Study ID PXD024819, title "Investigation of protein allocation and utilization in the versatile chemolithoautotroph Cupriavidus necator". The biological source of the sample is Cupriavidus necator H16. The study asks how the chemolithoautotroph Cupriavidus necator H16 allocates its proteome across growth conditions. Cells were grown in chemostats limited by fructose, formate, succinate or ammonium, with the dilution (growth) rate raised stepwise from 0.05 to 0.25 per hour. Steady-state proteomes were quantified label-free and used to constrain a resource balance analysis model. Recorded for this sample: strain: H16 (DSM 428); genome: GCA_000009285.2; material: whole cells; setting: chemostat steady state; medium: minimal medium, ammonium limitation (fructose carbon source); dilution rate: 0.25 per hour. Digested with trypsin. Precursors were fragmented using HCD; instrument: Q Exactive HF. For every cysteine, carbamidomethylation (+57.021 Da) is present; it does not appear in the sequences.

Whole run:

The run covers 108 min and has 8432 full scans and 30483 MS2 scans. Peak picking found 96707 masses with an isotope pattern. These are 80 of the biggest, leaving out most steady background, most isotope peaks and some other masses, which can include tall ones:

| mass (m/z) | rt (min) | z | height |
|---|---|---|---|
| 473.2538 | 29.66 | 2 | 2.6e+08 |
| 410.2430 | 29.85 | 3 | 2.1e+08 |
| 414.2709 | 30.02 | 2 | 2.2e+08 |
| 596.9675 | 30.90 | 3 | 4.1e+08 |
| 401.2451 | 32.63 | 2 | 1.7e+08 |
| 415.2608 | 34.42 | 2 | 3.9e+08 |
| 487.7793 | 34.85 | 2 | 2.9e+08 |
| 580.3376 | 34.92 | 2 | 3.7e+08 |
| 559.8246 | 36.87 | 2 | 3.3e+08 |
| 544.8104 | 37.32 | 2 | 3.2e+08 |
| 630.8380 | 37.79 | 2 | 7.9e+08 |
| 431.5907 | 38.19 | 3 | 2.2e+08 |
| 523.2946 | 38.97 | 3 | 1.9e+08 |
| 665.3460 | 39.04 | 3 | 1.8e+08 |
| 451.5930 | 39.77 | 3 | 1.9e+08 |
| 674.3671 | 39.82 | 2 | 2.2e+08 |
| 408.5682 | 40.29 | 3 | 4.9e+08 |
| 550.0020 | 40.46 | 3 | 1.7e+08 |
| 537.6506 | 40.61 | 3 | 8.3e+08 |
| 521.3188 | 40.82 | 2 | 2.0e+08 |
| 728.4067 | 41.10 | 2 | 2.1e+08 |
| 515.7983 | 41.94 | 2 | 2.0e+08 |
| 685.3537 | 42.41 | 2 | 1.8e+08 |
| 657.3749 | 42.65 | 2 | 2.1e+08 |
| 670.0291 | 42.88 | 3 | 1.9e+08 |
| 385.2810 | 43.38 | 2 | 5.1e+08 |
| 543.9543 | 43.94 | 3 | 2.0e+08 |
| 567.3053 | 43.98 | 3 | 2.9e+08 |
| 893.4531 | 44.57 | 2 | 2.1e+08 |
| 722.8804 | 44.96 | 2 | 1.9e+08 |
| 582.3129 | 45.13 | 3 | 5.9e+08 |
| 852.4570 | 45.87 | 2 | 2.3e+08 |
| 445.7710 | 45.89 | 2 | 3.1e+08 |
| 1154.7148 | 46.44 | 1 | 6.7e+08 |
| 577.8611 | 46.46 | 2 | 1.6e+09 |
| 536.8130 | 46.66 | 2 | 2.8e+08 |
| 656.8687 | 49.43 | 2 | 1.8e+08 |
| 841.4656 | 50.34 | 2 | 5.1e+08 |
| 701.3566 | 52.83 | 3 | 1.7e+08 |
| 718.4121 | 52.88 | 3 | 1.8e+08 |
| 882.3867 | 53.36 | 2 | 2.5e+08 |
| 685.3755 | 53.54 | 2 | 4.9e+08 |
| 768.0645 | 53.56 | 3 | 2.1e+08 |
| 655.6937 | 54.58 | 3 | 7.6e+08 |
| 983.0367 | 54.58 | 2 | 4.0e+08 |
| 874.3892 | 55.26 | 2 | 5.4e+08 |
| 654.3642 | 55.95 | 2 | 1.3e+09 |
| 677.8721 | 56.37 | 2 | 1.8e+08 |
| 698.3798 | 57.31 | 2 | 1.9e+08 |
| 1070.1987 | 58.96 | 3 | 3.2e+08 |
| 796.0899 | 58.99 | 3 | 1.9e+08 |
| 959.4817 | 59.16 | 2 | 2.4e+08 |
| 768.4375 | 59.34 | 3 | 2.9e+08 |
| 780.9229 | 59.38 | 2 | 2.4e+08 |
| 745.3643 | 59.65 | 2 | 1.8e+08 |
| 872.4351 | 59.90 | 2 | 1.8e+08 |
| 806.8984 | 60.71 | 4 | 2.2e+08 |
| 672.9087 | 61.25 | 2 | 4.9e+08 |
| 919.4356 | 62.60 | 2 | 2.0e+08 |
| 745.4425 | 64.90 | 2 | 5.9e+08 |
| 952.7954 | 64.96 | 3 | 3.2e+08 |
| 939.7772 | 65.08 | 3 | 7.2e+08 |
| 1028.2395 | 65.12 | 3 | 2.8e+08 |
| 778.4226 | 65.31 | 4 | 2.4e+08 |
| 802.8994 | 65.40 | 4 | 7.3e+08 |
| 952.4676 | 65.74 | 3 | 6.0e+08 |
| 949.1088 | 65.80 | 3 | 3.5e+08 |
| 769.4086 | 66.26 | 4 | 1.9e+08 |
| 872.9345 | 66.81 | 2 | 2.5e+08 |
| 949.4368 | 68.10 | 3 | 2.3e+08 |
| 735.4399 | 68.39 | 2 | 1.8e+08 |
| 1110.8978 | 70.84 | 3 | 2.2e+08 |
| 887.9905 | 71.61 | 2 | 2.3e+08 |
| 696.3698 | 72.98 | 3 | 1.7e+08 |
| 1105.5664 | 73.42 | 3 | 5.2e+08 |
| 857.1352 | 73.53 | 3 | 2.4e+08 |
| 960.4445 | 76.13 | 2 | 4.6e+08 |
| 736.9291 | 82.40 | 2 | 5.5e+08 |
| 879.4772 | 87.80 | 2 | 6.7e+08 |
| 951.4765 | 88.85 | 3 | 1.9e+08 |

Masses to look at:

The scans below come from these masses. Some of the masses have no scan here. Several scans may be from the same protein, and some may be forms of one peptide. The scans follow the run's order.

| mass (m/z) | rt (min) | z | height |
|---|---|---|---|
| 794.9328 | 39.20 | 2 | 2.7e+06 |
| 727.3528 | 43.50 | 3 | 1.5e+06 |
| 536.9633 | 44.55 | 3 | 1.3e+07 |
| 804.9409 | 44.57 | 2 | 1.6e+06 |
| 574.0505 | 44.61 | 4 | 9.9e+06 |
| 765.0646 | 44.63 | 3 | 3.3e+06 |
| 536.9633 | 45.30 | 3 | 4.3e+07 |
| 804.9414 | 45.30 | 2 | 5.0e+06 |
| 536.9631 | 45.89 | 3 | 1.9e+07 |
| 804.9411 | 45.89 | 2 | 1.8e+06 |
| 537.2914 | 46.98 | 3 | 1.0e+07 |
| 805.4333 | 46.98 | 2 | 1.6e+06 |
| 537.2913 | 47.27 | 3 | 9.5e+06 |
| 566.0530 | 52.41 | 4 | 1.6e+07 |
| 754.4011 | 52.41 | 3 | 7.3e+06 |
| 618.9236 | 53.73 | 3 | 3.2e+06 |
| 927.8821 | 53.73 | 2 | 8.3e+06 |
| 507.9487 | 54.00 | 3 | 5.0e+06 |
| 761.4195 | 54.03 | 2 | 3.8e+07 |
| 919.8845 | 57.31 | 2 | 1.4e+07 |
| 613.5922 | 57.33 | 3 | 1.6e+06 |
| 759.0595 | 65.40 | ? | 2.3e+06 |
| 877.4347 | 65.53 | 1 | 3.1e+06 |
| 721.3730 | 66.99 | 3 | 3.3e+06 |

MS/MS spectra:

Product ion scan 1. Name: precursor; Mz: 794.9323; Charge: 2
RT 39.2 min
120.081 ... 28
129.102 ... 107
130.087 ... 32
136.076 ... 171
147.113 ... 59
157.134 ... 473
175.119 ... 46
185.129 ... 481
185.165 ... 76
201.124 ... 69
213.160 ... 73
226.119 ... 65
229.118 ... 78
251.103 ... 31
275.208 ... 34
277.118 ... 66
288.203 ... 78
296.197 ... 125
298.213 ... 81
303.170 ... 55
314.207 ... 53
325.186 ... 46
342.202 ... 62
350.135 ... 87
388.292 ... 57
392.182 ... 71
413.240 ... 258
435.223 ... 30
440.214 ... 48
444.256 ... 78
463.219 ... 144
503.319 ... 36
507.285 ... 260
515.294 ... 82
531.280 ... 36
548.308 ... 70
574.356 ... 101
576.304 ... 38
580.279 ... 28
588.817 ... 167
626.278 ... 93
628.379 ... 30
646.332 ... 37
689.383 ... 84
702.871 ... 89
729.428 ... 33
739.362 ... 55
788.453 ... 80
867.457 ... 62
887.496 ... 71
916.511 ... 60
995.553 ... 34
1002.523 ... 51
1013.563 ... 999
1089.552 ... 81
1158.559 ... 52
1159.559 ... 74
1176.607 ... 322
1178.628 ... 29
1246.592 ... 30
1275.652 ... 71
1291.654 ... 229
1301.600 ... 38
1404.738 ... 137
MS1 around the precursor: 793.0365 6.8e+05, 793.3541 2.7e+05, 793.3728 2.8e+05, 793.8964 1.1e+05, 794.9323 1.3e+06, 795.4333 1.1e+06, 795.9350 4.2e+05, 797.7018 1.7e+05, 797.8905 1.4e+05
Labelled peaks: 147.113 y1 +K; 275.208 y2 +K; 388.292 y3 +L; 503.319 y4 +D; 574.356 y5 +A; 689.383 y6 +D; 788.453 y7 +V; 916.511 y8 +Q; 1013.563 y9 +P; 507.285 y9++; 588.817 y10++ +Y; 1291.654 y11 +D; 646.332 y11++; 1404.738 y12 +L; 702.871 y12++; 185.129 b2 +AI; 298.213 b3 +L; 413.240 b4 +D; 576.304 b5 +Y; 129.102 y1-H2O; 130.087 y1-NH3; 995.553 y9-H2O; 157.134 a2; 548.308 a5; 201.124 int. LD-CO; 226.119 int. PQ; 229.118 int. LD; 325.186 int. PQV; 342.202 int. ILD; 392.182 int. LDY; 440.214 int. PQVD; 626.278 int. PQVDAD; 136.076 immonium Y
Top hit: AILDYPQVDADLKK
Est. probability: 99%
Close rivals: none found
From: Phosphoenolpyruvate synthase (ppsA, Q0KA33)

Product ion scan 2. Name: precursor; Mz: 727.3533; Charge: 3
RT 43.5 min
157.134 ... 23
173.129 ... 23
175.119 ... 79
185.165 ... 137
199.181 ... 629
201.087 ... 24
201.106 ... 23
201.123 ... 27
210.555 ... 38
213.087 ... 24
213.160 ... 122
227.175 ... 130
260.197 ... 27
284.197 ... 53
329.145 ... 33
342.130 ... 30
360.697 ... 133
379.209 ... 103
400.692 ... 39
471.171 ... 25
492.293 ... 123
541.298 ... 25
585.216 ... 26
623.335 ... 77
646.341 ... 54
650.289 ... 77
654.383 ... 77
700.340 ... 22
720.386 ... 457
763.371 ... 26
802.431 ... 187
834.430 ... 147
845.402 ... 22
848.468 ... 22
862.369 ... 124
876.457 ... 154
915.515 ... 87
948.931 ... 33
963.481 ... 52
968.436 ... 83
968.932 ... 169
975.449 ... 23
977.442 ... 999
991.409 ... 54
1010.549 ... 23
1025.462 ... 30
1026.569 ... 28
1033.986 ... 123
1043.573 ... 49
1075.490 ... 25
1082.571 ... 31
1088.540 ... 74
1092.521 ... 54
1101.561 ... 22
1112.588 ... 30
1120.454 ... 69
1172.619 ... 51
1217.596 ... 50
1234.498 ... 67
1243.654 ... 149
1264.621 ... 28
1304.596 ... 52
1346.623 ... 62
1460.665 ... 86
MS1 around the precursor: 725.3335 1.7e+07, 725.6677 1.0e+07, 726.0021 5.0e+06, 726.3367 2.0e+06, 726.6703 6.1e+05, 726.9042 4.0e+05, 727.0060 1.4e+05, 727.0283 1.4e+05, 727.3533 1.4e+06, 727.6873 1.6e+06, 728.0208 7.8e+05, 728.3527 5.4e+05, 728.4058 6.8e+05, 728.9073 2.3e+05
Labelled peaks: 175.119 y1 +R; 379.209 y3 +GF; 492.293 y4 +L; 623.335 y5 +M; 720.386 y6 +P; 360.697 y6++; 834.430 y7 +N; 963.481 y8 +E; 1092.521 y9 +E; 1304.596 y11 +PD; 948.931 y16++; 977.442 y17++ +G; 1033.986 y18++ +I; 227.175 b2 +LI; 284.197 b3 +G; 876.457 b8; 1088.540 b10 +PD; 1346.623 b12 +EE; 1460.665 b13 +N; 1075.490 y9-NH3; 968.436 y17-H2O++; 968.932 y17-NH3++; 1025.462 y18-NH3++; 199.181 a2; 848.468 a8; 213.087 int. PD; 342.130 int. EPD; 471.171 int. EPDE; 585.216 int. PDEEN
Top hit: LIGGSRYEPDEENPMLGFR
Est. probability: 99%
Close rivals: none found
From: Phosphoenolpyruvate synthase (ppsA, Q0KA33)

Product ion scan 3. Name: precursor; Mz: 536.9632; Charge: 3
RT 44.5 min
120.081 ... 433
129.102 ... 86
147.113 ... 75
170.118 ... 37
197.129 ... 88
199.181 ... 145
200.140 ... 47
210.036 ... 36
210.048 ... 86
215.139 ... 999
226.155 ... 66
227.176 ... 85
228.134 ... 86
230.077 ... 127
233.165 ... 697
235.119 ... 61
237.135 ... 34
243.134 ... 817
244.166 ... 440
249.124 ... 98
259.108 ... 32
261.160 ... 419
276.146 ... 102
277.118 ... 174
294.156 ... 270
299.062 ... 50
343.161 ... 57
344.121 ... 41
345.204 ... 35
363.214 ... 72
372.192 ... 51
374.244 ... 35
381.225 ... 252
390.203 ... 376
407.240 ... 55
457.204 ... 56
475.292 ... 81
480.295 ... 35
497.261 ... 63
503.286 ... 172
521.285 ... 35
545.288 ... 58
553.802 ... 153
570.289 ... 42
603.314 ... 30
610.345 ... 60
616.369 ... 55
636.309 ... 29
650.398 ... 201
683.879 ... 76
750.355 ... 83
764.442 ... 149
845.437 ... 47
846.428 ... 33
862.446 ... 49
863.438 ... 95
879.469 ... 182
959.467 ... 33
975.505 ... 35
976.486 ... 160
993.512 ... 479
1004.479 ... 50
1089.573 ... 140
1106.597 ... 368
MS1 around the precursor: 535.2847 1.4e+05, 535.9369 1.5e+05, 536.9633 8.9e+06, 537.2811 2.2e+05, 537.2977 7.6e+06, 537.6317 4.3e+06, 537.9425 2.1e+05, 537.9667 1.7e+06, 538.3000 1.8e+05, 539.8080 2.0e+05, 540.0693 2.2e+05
Labelled peaks: 147.113 y1 +K; 244.166 y2 +P; 381.225 y3 +H; 480.295 y4 +V; 650.398 y6 +IG; 764.442 y7 +N; 879.469 y8 +N[Deamidated]; 993.512 y9 +N; 497.261 y9++; 1106.597 y10 +I; 553.802 y10++; 610.345 y11++ +I; 683.879 y12++ +F; 243.134 b2 +LE; 390.203 b3 +F; 503.286 b4 +I; 616.369 b5 +I; 845.437 b7 +NN[Deamidated]; 129.102 y1-H2O; 226.155 y2-H2O; 363.214 y3-H2O; 862.446 y8-NH3; 976.486 y9-NH3; 1089.573 y10-NH3; 545.288 y10-NH3++; 372.192 b3-H2O; 215.139 a2; 475.292 a4; 199.181 int. II-CO; 200.140 int. IN-CO; 227.176 int. II; 228.134 int. IN; 230.077 int. NN[Deamidated]; 233.165 int. FI-CO; 235.119 int. HP; 237.135 int. VH; 249.124 int. EF-CO; 259.108 int. EF-H2O; 261.160 int. FI; 277.118 int. EF; 294.156 int. GVH; 343.161 int. INN[Deamidated]; 344.121 int. NN[Deamidated]N; 374.244 int. FII; 407.240 int. IGVH; 457.204 int. INN[Deamidated]N; 120.081 immonium F
Top hit: LEFIINN[Deamidated]NIGVHPK
Est. probability: 98%
Close rivals: none found
From: Phosphoenolpyruvate synthase (ppsA, Q0KA33)

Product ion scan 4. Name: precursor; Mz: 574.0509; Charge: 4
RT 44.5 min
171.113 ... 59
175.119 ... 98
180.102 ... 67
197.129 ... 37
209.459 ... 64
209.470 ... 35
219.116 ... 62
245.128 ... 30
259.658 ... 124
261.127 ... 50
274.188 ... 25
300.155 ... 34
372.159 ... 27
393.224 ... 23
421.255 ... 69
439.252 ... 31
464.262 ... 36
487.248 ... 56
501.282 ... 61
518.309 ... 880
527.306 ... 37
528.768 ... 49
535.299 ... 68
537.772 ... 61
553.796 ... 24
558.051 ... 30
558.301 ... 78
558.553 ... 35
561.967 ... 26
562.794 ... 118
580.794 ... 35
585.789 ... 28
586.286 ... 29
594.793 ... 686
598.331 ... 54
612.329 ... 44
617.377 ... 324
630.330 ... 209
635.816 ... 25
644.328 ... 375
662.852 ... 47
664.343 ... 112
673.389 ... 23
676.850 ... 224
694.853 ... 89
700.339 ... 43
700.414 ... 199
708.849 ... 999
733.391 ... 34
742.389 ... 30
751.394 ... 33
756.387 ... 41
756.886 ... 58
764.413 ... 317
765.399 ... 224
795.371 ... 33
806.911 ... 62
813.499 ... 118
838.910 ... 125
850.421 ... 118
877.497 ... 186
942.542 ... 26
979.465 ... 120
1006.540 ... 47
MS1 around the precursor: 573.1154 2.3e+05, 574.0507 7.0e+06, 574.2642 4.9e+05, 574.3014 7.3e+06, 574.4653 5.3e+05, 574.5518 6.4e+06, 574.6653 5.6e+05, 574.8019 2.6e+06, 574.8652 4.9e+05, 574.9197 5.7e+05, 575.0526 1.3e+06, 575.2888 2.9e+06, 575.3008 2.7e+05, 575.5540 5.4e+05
Labelled peaks: 175.119 y1 +R; 274.188 y2 +V; 421.255 y3 +F; 518.309 y4 +P; 259.658 y4++; 617.377 y5 +V; 764.413 y6 +M[Oxidation]; 877.497 y7 +I; 439.252 y7++; 1006.540 y8 +E; 527.306 b4; 487.248 b8++; 537.772 b9++ +T; 594.793 b10++ +N; 644.328 b11++ +V; 708.849 b12++ +E; 765.399 b13++ +I; 838.910 b14++ +M[Oxidation]; 501.282 y4-NH3; 700.414 y6-CH4SO; 813.499 y7-CH4SO; 942.542 y8-CH4SO; 528.768 b9-H2O++; 585.789 b10-H2O++; 635.816 b11-NH3++; 700.339 b12-NH3++; 756.387 b13-H2O++; 558.051 parent-CH4SO++++; 171.113 int. GL; 197.129 int. VP; 245.128 int. PF; 261.127 int. IM[Oxidation]; 558.301 parent-CH4SO++++ M+1; 558.553 parent-CH4SO++++ M+2; 586.286 b10-H2O++ M+1; 756.886 b13-H2O++ M+1
Top hit: RVRDEM[Oxidation]GLTNVEIM[Oxidation]VPFVR
Est. probability: 99%
Close rivals: none found
From: Phosphoenolpyruvate synthase (ppsA, Q0KA33)

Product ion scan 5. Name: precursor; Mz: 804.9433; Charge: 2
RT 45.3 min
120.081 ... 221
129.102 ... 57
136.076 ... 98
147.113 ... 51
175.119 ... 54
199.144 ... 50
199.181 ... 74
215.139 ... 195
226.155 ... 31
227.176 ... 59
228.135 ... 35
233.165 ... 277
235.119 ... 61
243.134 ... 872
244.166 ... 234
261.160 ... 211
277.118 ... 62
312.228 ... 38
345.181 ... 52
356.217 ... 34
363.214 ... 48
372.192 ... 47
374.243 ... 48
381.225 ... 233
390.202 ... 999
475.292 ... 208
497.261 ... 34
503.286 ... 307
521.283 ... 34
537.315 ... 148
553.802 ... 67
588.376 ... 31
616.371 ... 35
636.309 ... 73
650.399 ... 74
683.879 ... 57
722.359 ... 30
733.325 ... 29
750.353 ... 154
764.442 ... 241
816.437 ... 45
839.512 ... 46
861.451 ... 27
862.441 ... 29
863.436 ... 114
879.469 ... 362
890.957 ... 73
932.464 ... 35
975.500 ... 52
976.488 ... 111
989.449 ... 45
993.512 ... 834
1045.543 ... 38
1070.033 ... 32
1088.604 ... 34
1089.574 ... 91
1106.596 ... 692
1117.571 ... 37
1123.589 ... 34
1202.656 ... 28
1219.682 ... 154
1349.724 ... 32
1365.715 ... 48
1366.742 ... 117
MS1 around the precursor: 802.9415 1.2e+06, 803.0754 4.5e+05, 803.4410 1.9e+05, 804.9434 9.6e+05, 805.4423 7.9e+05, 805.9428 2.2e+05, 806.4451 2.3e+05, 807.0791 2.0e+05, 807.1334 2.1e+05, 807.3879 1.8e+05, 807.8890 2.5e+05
The same neutral mass as scan 3, in a different charge state. Shared peaks include scan 3's y6, y7, y8, y9, y9++, y10, y10++ and y12++.
Labelled peaks: 147.113 y1 +K; 244.166 y2 +P; 381.225 y3 +H; 537.315 y5 +GV; 650.399 y6 +I; 764.442 y7 +N; 879.469 y8 +N[Deamidated]; 993.512 y9 +N; 497.261 y9++; 1106.596 y10 +I; 553.802 y10++; 1219.682 y11 +I; 1366.742 y12 +F; 683.879 y12++; 243.134 b2 +LE; 390.202 b3 +F; 503.286 b4 +I; 616.371 b5 +I; 1365.715 b12; 129.102 y1-H2O; 226.155 y2-H2O; 363.214 y3-H2O; 862.441 y8-NH3; 976.488 y9-NH3; 1089.574 y10-NH3; 1202.656 y11-NH3; 1349.724 y12-NH3; 372.192 b3-H2O; 215.139 a2; 475.292 a4; 588.376 a5; 199.181 int. II-CO; 227.176 int. II; 228.135 int. IN; 233.165 int. FI-CO; 235.119 int. HP; 261.160 int. FI; 277.118 int. EF; 374.243 int. FII; 120.081 immonium F
Top hit: LEFIINN[Deamidated]NIGVHPK
Est. probability: 98%
Close rivals: none found
From: Phosphoenolpyruvate synthase (ppsA, Q0KA33)

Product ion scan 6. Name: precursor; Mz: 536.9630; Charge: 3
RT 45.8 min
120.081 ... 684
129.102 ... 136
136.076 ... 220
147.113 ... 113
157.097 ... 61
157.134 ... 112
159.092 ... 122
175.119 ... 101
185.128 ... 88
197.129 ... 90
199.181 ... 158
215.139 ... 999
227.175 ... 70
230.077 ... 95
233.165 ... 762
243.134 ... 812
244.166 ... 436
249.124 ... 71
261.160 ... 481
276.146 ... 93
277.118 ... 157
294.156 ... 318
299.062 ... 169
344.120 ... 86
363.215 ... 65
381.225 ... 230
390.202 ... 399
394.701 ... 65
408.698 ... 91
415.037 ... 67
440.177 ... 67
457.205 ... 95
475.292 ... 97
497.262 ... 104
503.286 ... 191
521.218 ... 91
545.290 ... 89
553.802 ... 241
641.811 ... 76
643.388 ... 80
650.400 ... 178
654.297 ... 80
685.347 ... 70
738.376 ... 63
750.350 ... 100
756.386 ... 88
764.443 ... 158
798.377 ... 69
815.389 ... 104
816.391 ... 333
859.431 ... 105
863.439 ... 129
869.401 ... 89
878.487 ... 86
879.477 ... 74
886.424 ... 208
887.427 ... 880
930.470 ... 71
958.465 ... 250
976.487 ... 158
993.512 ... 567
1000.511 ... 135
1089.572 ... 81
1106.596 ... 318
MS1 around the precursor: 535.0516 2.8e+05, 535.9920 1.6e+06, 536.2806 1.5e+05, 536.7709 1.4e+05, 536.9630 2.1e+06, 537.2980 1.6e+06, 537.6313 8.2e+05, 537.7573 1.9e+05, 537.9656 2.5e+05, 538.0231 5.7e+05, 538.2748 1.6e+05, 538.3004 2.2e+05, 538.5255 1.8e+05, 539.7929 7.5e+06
The same precursor as scan 3. Shared peaks include scan 3's y3, y6, y7, y8, y9, y9++, y10 and y10++.
Labelled peaks: 147.113 y1 +K; 244.166 y2 +P; 381.225 y3 +H; 650.400 y6 +IGV; 764.443 y7 +N; 879.477 y8 +N[Deamidated]; 993.512 y9 +N; 497.262 y9++; 1106.596 y10 +I; 553.802 y10++; 243.134 b2 +LE; 390.202 b3 +F; 503.286 b4 +I; 129.102 y1-H2O; 363.215 y3-H2O; 976.487 y9-NH3; 1089.572 y10-NH3; 545.290 y10-NH3++; 215.139 a2; 475.292 a4; 157.097 int. GV; 199.181 int. II-CO; 227.175 int. II; 230.077 int. NN[Deamidated]; 233.165 int. FI-CO; 249.124 int. EF-CO; 261.160 int. FI; 277.118 int. EF; 294.156 int. GVH; 344.120 int. NN[Deamidated]N; 457.205 int. INN[Deamidated]N; 120.081 immonium F
Top hit: LEFIINN[Deamidated]NIGVHPK
Est. probability: 50%
Close rivals: LEFIIN[Deamidated]NNIGVHPK 45%
From: Phosphoenolpyruvate synthase (ppsA, Q0KA33)

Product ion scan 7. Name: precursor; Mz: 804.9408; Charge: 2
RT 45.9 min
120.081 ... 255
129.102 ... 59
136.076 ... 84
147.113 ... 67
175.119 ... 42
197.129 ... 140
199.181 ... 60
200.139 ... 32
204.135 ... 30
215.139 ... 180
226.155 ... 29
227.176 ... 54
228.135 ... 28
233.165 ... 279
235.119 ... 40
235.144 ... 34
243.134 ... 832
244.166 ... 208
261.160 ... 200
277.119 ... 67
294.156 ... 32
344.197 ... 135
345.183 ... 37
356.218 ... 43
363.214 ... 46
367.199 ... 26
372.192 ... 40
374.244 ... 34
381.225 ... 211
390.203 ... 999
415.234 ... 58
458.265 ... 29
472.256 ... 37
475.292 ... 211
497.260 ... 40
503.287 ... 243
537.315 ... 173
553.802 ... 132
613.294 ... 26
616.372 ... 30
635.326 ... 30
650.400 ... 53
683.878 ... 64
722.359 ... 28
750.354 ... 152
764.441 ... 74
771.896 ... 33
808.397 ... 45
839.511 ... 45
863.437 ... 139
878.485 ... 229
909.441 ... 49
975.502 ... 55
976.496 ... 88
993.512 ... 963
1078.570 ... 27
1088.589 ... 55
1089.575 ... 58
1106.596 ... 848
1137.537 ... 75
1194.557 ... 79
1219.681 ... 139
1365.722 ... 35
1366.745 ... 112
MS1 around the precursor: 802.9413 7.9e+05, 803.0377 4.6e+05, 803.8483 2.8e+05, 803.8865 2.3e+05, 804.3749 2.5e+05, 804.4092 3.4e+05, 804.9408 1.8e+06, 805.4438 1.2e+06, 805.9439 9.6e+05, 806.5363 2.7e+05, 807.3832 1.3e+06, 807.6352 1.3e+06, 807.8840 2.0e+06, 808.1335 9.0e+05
Same neutral mass as scan 3, in a different charge state. A modification may sit on another residue here, which would move the fragments between the two sites. Recurring here: that scan's y3, y6, y7, y9, y9++, y10, y10++ and y12++.
Labelled peaks: 147.113 y1 +K; 244.166 y2 +P; 381.225 y3 +H; 537.315 y5 +GV; 650.400 y6 +I; 764.441 y7 +N; 878.485 y8 +N; 993.512 y9 +N[Deamidated]; 497.260 y9++; 1106.596 y10 +I; 553.802 y10++; 1219.681 y11 +I; 1366.745 y12 +F; 683.878 y12++; 243.134 b2 +LE; 390.203 b3 +F; 503.287 b4 +I; 616.372 b5 +I; 1365.722 b12; 129.102 y1-H2O; 226.155 y2-H2O; 363.214 y3-H2O; 1089.575 y10-NH3; 372.192 b3-H2O; 215.139 a2; 475.292 a4; 199.181 int. II-CO; 200.139 int. NI-CO; 227.176 int. II; 228.135 int. NI; 233.165 int. FI-CO; 235.119 int. HP; 261.160 int. FI; 277.119 int. EF; 294.156 int. GVH; 374.244 int. FII; 120.081 immonium F
Top hit: LEFIIN[Deamidated]NNIGVHPK
Est. probability: 95%
Close rivals: none found
From: Phosphoenolpyruvate synthase (ppsA, Q0KA33)

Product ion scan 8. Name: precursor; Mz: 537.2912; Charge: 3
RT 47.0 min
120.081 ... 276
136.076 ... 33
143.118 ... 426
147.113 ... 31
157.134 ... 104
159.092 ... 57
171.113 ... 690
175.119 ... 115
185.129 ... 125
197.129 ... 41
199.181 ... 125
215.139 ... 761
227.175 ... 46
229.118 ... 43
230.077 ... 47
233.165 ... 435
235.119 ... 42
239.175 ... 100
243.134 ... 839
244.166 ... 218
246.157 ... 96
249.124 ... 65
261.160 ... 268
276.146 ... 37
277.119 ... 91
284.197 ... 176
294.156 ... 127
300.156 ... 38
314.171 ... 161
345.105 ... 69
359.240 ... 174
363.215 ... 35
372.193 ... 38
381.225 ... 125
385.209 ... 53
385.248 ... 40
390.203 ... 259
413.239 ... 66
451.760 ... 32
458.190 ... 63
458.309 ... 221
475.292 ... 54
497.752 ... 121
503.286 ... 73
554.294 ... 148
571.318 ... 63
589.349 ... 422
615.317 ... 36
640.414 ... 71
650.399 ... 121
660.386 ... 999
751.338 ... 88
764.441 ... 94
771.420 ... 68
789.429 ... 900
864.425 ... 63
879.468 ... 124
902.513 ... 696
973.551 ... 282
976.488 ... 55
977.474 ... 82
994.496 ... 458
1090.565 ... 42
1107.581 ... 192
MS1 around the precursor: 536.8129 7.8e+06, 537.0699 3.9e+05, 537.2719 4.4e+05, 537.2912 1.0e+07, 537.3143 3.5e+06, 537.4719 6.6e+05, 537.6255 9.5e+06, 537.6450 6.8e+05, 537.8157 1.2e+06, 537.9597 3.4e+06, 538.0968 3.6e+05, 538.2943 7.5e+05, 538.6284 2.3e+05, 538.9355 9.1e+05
Against scan 5, this peptide measures about 0.98 Da heavier. The peaks in common include that scan's b3, b4, y1, y2, y3, y6, y7 and y8. Shifted by that mass, divided by the ion's charge: that scan's y9 to 994.496, y9++ to 497.752, y10 to 1107.581, y10++ to 554.294.
Labelled peaks: 147.113 y1 +K; 244.166 y2 +P; 381.225 y3 +H; 650.399 y6 +IGV; 764.441 y7 +N; 879.468 y8 +N[Deamidated]; 994.496 y9 +N[Deamidated]; 497.752 y9++; 1107.581 y10 +I; 554.294 y10++; 243.134 b2 +LE; 390.203 b3 +F; 503.286 b4 +I; 363.215 y3-H2O; 977.474 y9-NH3; 372.193 b3-H2O; 215.139 a2; 475.292 a4; 294.156 int. GVH; 345.105 int. N[Deamidated]N[Deamidated]N; 458.190 int. IN[Deamidated]N[Deamidated]N; 120.081 immonium F
Top hit: LEFIIN[Deamidated]N[Deamidated]NIGVHPK
Est. probability: 95%
Close rivals: none found
From: Phosphoenolpyruvate synthase (ppsA, Q0KA33)

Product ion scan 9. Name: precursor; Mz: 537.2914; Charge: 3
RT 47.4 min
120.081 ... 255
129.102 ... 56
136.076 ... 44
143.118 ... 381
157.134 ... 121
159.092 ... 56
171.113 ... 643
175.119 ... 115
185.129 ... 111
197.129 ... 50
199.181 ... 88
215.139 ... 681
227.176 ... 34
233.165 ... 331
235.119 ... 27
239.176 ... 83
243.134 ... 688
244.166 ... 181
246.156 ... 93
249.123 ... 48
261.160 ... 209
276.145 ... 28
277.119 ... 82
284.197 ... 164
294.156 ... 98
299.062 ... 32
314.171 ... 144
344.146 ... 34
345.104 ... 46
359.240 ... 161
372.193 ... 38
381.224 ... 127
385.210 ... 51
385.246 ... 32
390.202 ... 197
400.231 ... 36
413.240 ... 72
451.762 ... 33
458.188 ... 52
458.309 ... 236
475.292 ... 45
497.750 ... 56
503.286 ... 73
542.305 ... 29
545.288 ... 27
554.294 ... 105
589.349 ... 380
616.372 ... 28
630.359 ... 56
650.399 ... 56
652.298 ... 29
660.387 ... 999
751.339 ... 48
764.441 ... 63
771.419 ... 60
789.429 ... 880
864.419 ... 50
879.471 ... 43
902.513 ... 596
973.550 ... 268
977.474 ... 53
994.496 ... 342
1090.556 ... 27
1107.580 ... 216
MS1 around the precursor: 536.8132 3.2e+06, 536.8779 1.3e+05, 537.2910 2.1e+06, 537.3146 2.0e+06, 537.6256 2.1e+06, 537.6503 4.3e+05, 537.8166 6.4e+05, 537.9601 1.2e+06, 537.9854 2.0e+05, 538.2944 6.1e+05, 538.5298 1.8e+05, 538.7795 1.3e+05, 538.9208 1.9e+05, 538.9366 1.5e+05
Same precursor as scan 8 and at about the same time. Shared peaks include that scan's y3, y6, y7, y8, y9, y9++, y10 and y10++.
Labelled peaks: 244.166 y2 +PK; 381.224 y3 +H; 650.399 y6 +IGV; 764.441 y7 +N; 879.471 y8 +N[Deamidated]; 994.496 y9 +N[Deamidated]; 497.750 y9++; 1107.580 y10 +I; 554.294 y10++; 243.134 b2 +LE; 390.202 b3 +F; 503.286 b4 +I; 616.372 b5 +I; 129.102 y1-H2O; 977.474 y9-NH3; 1090.556 y10-NH3; 372.193 b3-H2O; 215.139 a2; 475.292 a4; 294.156 int. GVH; 344.146 int. IN[Deamidated]N[Deamidated]; 345.104 int. N[Deamidated]N[Deamidated]N; 458.188 int. IN[Deamidated]N[Deamidated]N; 120.081 immonium F
Top hit: LEFIIN[Deamidated]N[Deamidated]NIGVHPK
Est. probability: 90%
Close rivals: LEFIIN[Deamidated]NN[Deamidated]IGVHPK 5%
From: Phosphoenolpyruvate synthase (ppsA, Q0KA33)

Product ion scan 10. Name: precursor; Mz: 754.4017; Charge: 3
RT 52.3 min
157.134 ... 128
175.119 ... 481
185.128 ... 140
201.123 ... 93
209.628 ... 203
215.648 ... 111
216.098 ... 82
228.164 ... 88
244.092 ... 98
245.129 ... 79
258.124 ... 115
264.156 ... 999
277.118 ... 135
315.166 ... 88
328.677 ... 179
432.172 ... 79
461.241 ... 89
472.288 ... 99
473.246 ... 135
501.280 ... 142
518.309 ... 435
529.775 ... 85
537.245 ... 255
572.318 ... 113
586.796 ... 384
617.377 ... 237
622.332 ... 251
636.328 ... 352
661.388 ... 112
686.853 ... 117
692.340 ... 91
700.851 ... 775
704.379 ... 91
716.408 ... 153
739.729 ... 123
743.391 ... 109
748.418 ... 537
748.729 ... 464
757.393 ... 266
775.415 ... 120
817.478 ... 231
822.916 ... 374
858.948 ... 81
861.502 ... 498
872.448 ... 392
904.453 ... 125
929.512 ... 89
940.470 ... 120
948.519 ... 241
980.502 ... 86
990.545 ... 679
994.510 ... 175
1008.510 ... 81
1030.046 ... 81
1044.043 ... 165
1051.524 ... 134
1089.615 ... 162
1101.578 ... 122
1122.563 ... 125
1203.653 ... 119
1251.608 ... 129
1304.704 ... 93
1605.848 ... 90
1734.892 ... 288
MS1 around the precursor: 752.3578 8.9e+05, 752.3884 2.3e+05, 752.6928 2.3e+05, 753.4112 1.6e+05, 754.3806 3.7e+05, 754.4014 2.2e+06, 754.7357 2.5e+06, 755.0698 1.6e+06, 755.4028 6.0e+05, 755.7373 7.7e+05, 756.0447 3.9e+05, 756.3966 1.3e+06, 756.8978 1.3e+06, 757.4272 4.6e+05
Compared with scan 4, this peptide measures about 31.99 Da lighter. The peaks in common include that scan's y1, y4 and y5. Moved by the same mass, divided by the ion's charge: that scan's b14++ to 822.916.
Labelled peaks: 175.119 y1 +R; 518.309 y4 +PFV; 617.377 y5 +V; 748.418 y6 +M; 861.502 y7 +I; 990.545 y8 +E; 1089.615 y9 +V; 1203.653 y10 +N; 1304.704 y11 +T; 1605.848 y14 +MGL; 1734.892 y15 +E; 264.156 b4++; 328.677 b5++ +E; 529.775 b9++; 586.796 b10++ +N; 636.328 b11++ +V; 700.851 b12++ +E; 757.393 b13++ +I; 822.916 b14++ +M; 872.448 b15++ +V; 994.510 b17++ +PF; 1044.043 b18++ +V; 501.280 y4-NH3; 858.948 y15-H2O++; 940.470 b8-NH3; 692.340 b12-NH3++; 748.729 parent-NH3+++; 216.098 int. TN; 245.129 int. PF; 315.166 int. TNV; 473.246 int. VEIM
Top hit: RVRDEMGLTNVEIMVPFVR
Est. probability: 99%
Close rivals: none found
From: Phosphoenolpyruvate synthase (ppsA, Q0KA33)

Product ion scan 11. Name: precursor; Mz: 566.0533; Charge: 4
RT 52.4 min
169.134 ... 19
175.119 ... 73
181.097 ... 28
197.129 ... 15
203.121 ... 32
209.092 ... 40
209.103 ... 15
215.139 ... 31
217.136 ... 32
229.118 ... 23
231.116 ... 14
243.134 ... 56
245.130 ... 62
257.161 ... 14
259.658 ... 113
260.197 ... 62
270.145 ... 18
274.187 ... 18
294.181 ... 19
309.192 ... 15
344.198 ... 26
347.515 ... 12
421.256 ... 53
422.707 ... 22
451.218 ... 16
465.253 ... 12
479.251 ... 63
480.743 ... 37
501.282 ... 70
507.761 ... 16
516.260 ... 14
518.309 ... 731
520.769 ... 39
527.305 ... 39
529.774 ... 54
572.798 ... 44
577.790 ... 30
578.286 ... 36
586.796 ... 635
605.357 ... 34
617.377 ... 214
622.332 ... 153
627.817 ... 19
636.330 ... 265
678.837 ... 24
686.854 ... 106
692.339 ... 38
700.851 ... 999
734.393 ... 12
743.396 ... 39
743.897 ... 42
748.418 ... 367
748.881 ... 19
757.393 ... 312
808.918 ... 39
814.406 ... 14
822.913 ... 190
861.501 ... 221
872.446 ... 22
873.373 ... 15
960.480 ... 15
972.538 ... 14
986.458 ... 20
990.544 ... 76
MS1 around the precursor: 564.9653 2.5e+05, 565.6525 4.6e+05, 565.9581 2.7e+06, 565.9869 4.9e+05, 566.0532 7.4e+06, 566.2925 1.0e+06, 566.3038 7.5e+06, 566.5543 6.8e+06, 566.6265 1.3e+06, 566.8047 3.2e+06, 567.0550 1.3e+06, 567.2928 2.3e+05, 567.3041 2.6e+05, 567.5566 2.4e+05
The same neutral mass as scan 10, in a different charge state and at about the same time. The peaks in common include scan 10's b14++, b15++, y1, y4, y5, y6, y7 and y8.
Labelled peaks: 175.119 y1 +R; 274.187 y2 +V; 421.256 y3 +F; 518.309 y4 +P; 259.658 y4++; 617.377 y5 +V; 309.192 y5++; 748.418 y6 +M; 861.501 y7 +I; 990.544 y8 +E; 527.305 b4; 422.707 b7++ +EMG; 479.251 b8++ +L; 529.774 b9++ +T; 586.796 b10++ +N; 636.330 b11++ +V; 700.851 b12++ +E; 757.393 b13++ +I; 822.913 b14++ +M; 872.446 b15++ +V; 257.161 y2-NH3; 501.282 y4-NH3; 972.538 y8-H2O; 520.769 b9-H2O++; 577.790 b10-H2O++; 578.286 b10-NH3++; 627.817 b11-NH3++; 692.339 b12-NH3++; 748.881 b13-NH3++; 814.406 b14-NH3++; 169.134 int. VP-CO; 197.129 int. VP; 203.121 int. MV-CO; 215.139 int. LT; 217.136 int. IM-CO; 229.118 int. VE; 231.116 int. MV; 243.134 int. EI; 245.130 int. IM; 344.198 int. IMV
Top hit: RVRDEMGLTNVEIMVPFVR
Est. probability: 99%
Close rivals: none found
From: Phosphoenolpyruvate synthase (ppsA, Q0KA33)

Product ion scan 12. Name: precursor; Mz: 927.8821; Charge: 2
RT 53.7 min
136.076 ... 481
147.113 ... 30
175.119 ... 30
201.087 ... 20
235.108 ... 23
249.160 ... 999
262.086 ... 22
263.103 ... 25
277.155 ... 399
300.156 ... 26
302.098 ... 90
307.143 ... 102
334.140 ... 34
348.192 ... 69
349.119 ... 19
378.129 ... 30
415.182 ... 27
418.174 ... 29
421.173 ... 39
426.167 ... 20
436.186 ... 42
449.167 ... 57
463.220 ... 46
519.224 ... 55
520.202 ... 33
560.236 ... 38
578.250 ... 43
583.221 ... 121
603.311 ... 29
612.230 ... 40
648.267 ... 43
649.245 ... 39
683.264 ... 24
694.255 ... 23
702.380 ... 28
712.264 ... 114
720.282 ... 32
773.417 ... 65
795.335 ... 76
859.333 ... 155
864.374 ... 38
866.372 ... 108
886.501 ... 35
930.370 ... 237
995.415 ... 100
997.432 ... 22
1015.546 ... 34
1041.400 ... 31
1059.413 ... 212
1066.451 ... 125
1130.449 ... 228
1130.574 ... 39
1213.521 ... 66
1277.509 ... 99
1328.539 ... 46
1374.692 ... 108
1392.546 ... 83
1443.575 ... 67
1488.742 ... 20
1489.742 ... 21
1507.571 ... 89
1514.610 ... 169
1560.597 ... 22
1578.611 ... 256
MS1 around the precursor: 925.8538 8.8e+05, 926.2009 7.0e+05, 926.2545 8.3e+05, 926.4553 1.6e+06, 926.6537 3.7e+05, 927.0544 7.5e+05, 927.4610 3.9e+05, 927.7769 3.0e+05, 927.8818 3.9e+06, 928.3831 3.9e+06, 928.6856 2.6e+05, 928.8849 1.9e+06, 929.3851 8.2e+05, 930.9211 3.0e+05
Labelled peaks: 147.113 y1 +K; 307.143 y2 +C; 436.186 y3 +E; 583.221 y4 +M[Oxidation]; 712.264 y5 +E; 859.333 y6 +F; 930.370 y7 +A; 1059.413 y8 +E; 1130.449 y9 +A; 1277.509 y10 +F; 1392.546 y11 +D; 1507.571 y12 +D; 1578.611 y13 +A; 277.155 b2 +YI; 348.192 b3 +A; 463.220 b4 +D; 578.250 b5 +D; 418.174 y3-H2O; 519.224 y4-CH4SO; 648.267 y5-CH4SO; 694.255 y5-H2O; 795.335 y6-CH4SO; 866.372 y7-CH4SO; 995.415 y8-CH4SO; 1041.400 y8-H2O; 1066.451 y9-CH4SO; 1213.521 y10-CH4SO; 1328.539 y11-CH4SO; 1443.575 y12-CH4SO; 1514.610 y13-CH4SO; 1560.597 y13-H2O; 560.236 b5-H2O; 249.160 a2; 201.087 int. AE; 235.108 int. DF-CO; 263.103 int. DF; 300.156 int. IAD; 302.098 int. ADD; 334.140 int. DFA; 378.129 int. DDF; 415.182 int. IADD; 449.167 int. ADDF; 136.076 immonium Y
Top hit: YIADDFAEAFEM[Oxidation]ECK
Est. probability: 99%
Close rivals: none found
From: Phosphoenolpyruvate synthase (ppsA, Q0KA33)
Apparently also in the isolation window: M[Oxidation]SMNPFDEIAVEEAVR (2+, m/z 927.42): 175.119 y1; 603.311 y5; 702.380 y6; 773.417 y7; 886.501 y8; 1015.546 y9; 1130.574 y10; 1374.692 y12; 1488.742 y13

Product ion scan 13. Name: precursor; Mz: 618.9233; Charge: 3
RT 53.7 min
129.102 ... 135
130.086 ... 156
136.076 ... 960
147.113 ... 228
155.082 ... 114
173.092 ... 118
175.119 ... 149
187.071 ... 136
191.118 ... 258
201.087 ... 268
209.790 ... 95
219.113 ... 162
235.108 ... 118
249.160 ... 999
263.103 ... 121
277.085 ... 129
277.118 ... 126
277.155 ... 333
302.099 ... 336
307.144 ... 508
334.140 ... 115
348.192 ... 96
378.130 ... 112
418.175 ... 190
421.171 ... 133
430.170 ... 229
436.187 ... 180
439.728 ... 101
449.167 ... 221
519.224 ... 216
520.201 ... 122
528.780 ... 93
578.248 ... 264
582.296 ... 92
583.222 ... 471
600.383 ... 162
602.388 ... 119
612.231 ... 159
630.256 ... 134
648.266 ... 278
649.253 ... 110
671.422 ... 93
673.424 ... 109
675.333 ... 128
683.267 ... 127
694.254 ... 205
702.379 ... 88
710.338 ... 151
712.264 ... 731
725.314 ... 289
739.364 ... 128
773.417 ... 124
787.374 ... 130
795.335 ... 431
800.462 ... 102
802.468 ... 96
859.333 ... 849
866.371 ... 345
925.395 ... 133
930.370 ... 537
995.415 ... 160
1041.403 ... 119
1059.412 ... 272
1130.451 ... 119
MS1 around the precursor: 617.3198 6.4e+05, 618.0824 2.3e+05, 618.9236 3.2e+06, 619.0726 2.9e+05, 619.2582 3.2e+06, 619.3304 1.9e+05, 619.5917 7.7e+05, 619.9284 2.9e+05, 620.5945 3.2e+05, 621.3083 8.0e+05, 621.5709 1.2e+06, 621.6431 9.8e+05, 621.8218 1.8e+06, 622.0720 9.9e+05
Same neutral mass as scan 12, in a different charge state and at about the same time. The peaks in common include that scan's y2, y3, y4, y5, y6, y7, y8 and y9.
Labelled peaks: 147.113 y1 +K; 307.144 y2 +C; 436.187 y3 +E; 583.222 y4 +M[Oxidation]; 712.264 y5 +E; 859.333 y6 +F; 430.170 y6++; 930.370 y7 +A; 1059.412 y8 +E; 1130.451 y9 +A; 277.155 b2 +YI; 348.192 b3 +A; 578.248 b5 +DD; 725.314 b6 +F; 925.395 b8 +AE; 129.102 y1-H2O; 130.086 y1-NH3; 418.175 y3-H2O; 519.224 y4-CH4SO; 648.266 y5-CH4SO; 694.254 y5-H2O; 795.335 y6-CH4SO; 866.371 y7-CH4SO; 995.415 y8-CH4SO; 1041.403 y8-H2O; 630.256 y10-H2O++; 249.160 a2; 173.092 int. AE-CO; 187.071 int. AD; 191.118 int. FA-CO; 201.087 int. AE; 219.113 int. FA; 235.108 int. DF-CO; 263.103 int. DF; 277.085 int. EM[Oxidation]; 277.118 int. FE; 302.099 int. ADD; 334.140 int. DFA; 378.130 int. DDF; 449.167 int. ADDF; 136.076 immonium Y
Top hit: YIADDFAEAFEM[Oxidation]ECK
Est. probability: 99%
Close rivals: none found
From: Phosphoenolpyruvate synthase (ppsA, Q0KA33)

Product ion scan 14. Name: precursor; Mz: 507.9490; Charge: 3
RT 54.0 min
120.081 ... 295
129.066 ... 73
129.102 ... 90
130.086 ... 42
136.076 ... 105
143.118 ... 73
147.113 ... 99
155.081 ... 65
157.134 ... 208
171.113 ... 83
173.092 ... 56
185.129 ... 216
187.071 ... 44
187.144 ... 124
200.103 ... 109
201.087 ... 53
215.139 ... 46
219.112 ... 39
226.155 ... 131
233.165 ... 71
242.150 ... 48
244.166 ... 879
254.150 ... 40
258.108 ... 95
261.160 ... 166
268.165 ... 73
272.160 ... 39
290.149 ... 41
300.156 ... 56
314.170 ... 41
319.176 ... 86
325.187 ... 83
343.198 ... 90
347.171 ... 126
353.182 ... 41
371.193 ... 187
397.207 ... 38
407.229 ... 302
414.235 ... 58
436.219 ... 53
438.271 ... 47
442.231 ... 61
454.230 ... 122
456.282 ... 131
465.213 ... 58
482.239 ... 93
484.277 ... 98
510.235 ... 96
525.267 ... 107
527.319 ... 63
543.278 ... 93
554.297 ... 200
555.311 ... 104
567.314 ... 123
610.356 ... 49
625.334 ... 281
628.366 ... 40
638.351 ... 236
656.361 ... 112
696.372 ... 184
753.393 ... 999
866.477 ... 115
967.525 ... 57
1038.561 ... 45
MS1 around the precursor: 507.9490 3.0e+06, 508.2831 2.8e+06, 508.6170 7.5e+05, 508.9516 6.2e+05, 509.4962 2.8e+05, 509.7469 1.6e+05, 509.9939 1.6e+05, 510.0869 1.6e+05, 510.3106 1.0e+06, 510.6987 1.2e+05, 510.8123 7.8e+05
Labelled peaks: 147.113 y1 +K; 244.166 y2 +P; 407.229 y3 +Y; 554.297 y4 +F; 625.334 y5 +A; 696.372 y6 +A; 753.393 y7 +G; 866.477 y8 +I; 967.525 y9 +T; 1038.561 y10 +A; 185.129 b2 +LA; 314.170 b3 +E; 371.193 b4 +G; 484.277 b5 +I; 555.311 b6 +A; 656.361 b7 +T; 129.102 y1-H2O; 130.086 y1-NH3; 226.155 y2-H2O; 353.182 b4-H2O; 638.351 b7-H2O; 157.134 a2; 343.198 a4; 456.282 a5; 527.319 a6; 628.366 a7; 129.066 int. GA; 143.118 int. GI-CO; 155.081 int. AT-H2O; 171.113 int. GI; 173.092 int. AT; 187.071 int. EG; 187.144 int. TI-CO; 200.103 int. GAA; 201.087 int. AE; 215.139 int. TI; 219.112 int. AF; 242.150 int. GIA; 254.150 int. TIG-H2O; 258.108 int. AEG; 272.160 int. TIG; 290.149 int. AAF; 300.156 int. EGI; 347.171 int. GAAF; 120.081 immonium F; 136.076 immonium Y
Top hit: LAEGIATIGAAFYPK
Est. probability: 99%
Close rivals: none found
From: Phosphoenolpyruvate synthase (ppsA, Q0KA33)

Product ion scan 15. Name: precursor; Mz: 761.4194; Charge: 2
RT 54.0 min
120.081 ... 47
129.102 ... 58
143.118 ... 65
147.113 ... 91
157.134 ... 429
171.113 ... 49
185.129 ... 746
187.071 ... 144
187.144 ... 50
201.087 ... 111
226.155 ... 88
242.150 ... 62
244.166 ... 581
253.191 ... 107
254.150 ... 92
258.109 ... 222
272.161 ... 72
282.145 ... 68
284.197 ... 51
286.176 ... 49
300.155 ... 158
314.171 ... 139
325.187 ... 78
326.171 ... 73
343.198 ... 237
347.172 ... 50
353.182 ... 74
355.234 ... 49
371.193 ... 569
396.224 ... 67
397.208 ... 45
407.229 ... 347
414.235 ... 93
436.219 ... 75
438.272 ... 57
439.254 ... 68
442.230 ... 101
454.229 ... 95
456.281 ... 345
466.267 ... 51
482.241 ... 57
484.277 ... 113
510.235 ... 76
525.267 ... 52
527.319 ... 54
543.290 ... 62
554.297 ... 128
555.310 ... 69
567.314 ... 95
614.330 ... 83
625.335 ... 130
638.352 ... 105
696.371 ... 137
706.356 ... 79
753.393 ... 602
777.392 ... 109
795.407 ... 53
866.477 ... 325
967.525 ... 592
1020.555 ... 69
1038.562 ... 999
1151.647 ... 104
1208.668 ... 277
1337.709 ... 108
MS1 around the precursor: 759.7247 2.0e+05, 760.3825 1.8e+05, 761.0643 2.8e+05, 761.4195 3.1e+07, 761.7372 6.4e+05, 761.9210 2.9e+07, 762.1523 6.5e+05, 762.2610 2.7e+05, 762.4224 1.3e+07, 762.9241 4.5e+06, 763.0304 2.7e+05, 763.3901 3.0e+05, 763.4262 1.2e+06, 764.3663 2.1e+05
The same neutral mass as scan 14, at another charge and at about the same time. The peaks in common include scan 14's y3, y4, y5, y6, y7, y8, y9 and y10.
Labelled peaks: 147.113 y1 +K; 244.166 y2 +P; 407.229 y3 +Y; 554.297 y4 +F; 625.335 y5 +A; 696.371 y6 +A; 753.393 y7 +G; 866.477 y8 +I; 967.525 y9 +T; 1038.562 y10 +A; 1151.647 y11 +I; 1208.668 y12 +G; 1337.709 y13 +E; 185.129 b2 +LA; 314.171 b3 +E; 371.193 b4 +G; 484.277 b5 +I; 555.310 b6 +A; 129.102 y1-H2O; 226.155 y2-H2O; 1020.555 y10-H2O; 353.182 b4-H2O; 466.267 b5-H2O; 638.352 b7-H2O; 157.134 a2; 286.176 a3; 343.198 a4; 456.281 a5; 527.319 a6; 143.118 int. GI-CO; 171.113 int. GI; 187.071 int. EG; 201.087 int. AE; 242.150 int. GIA; 254.150 int. TIG-H2O; 258.109 int. AEG; 272.161 int. TIG; 282.145 int. EGI-H2O; 300.155 int. EGI; 347.172 int. GAAF; 120.081 immonium F
Top hit: LAEGIATIGAAFYPK
Est. probability: 99%
Close rivals: none found
From: Phosphoenolpyruvate synthase (ppsA, Q0KA33)

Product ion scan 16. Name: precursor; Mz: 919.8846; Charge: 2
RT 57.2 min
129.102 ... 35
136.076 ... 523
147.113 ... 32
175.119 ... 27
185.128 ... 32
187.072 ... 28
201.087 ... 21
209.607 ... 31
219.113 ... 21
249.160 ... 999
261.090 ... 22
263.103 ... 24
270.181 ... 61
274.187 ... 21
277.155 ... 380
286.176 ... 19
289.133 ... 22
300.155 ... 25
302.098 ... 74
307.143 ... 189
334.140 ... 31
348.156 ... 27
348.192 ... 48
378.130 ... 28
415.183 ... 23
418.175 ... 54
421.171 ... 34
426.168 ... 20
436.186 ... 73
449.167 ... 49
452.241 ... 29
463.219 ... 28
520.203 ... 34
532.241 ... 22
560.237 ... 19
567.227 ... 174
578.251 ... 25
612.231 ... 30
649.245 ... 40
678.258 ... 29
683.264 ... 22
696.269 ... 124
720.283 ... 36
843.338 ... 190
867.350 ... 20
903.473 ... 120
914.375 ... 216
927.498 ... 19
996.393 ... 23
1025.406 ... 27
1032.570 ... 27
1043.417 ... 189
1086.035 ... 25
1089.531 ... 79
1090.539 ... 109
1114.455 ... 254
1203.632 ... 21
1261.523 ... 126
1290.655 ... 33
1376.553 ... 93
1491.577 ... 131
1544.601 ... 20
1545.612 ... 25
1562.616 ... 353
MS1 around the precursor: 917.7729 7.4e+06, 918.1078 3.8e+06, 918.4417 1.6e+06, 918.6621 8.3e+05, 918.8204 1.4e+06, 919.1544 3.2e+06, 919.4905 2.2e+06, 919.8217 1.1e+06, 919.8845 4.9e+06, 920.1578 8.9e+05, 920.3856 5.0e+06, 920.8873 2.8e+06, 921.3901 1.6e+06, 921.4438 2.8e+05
Compared with scan 13, the neutral mass is about 15.99 Da lighter. Recurring here: scan 13's b2, b3, b5, y1, y2 and y3. Moved by the same mass: that scan's y4 to 567.227, y5 to 696.269, y6 to 843.338, y7 to 914.375, y8 to 1043.417.
Labelled peaks: 147.113 y1 +K; 307.143 y2 +C; 436.186 y3 +E; 567.227 y4 +M; 696.269 y5 +E; 843.338 y6 +F; 914.375 y7 +A; 1043.417 y8 +E; 1114.455 y9 +A; 1261.523 y10 +F; 1376.553 y11 +D; 1491.577 y12 +D; 1562.616 y13 +A; 277.155 b2 +YI; 348.192 b3 +A; 463.219 b4 +D; 578.251 b5 +D; 129.102 y1-H2O; 289.133 y2-H2O; 418.175 y3-H2O; 678.258 y5-H2O; 1025.406 y8-H2O; 1544.601 y13-H2O; 560.237 b5-H2O; 249.160 a2; 185.128 int. IA; 187.072 int. AD; 201.087 int. AE; 219.113 int. FA; 261.090 int. EM; 263.103 int. DF; 300.155 int. IAD; 302.098 int. ADD; 334.140 int. DFA; 348.156 int. FAE; 378.130 int. DDF; 415.183 int. IADD; 449.167 int. ADDF; 136.076 immonium Y; 1545.612 y13-H2O M+1
Top hit: YIADDFAEAFEMECK
Est. probability: 99%
Close rivals: none found
From: Phosphoenolpyruvate synthase (ppsA, Q0KA33)

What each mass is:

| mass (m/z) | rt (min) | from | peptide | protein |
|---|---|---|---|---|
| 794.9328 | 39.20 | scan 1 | AILDYPQVDADLKK | ppsA |
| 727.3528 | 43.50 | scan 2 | LIGGSRYEPDEENPMLGFR | ppsA |
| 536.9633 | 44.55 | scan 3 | LEFIINN[Deamidated]NIGVHPK | ppsA |
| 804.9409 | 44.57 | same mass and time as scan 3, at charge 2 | LEFIINN[Deamidated]NIGVHPK | ppsA |
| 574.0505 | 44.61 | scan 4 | RVRDEM[Oxidation]GLTNVEIM[Oxidation]VPFVR | ppsA |
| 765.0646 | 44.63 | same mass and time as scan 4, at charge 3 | RVRDEM[Oxidation]GLTNVEIM[Oxidation]VPFVR | ppsA |
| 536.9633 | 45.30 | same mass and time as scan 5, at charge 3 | LEFIINN[Deamidated]NIGVHPK | ppsA |
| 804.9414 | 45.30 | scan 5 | LEFIINN[Deamidated]NIGVHPK | ppsA |
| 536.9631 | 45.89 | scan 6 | LEFIINN[Deamidated]NIGVHPK (site uncertain) | ppsA |
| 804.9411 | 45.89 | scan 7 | LEFIIN[Deamidated]NNIGVHPK | ppsA |
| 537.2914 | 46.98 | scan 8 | LEFIIN[Deamidated]N[Deamidated]NIGVHPK | ppsA |
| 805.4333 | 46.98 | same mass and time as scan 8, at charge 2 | LEFIIN[Deamidated]N[Deamidated]NIGVHPK | ppsA |
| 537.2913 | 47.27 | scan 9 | LEFIIN[Deamidated]N[Deamidated]NIGVHPK (site uncertain) | ppsA |
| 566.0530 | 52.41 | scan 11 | RVRDEMGLTNVEIMVPFVR | ppsA |
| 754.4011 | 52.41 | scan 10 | RVRDEMGLTNVEIMVPFVR | ppsA |
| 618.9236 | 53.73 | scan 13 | YIADDFAEAFEM[Oxidation]ECK | ppsA |
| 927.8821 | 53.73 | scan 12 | YIADDFAEAFEM[Oxidation]ECK | ppsA |
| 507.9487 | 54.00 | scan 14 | LAEGIATIGAAFYPK | ppsA |
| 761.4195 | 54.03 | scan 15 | LAEGIATIGAAFYPK | ppsA |
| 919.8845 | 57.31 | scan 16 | YIADDFAEAFEMECK | ppsA |
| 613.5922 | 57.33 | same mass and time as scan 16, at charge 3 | YIADDFAEAFEMECK | ppsA |
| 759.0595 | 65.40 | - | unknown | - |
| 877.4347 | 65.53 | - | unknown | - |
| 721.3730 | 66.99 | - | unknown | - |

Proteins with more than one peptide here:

- Scans 1, 2, 3, 4, 5, 6, 7, 8, 9, 10, 11, 12, 13, 14, 15 and 16: 6 peptides of Phosphoenolpyruvate synthase (ppsA, Q0KA33). These scans cover residues 515-542, 562-576, 593-611, 616-630 and 634-652 of its 794 residues.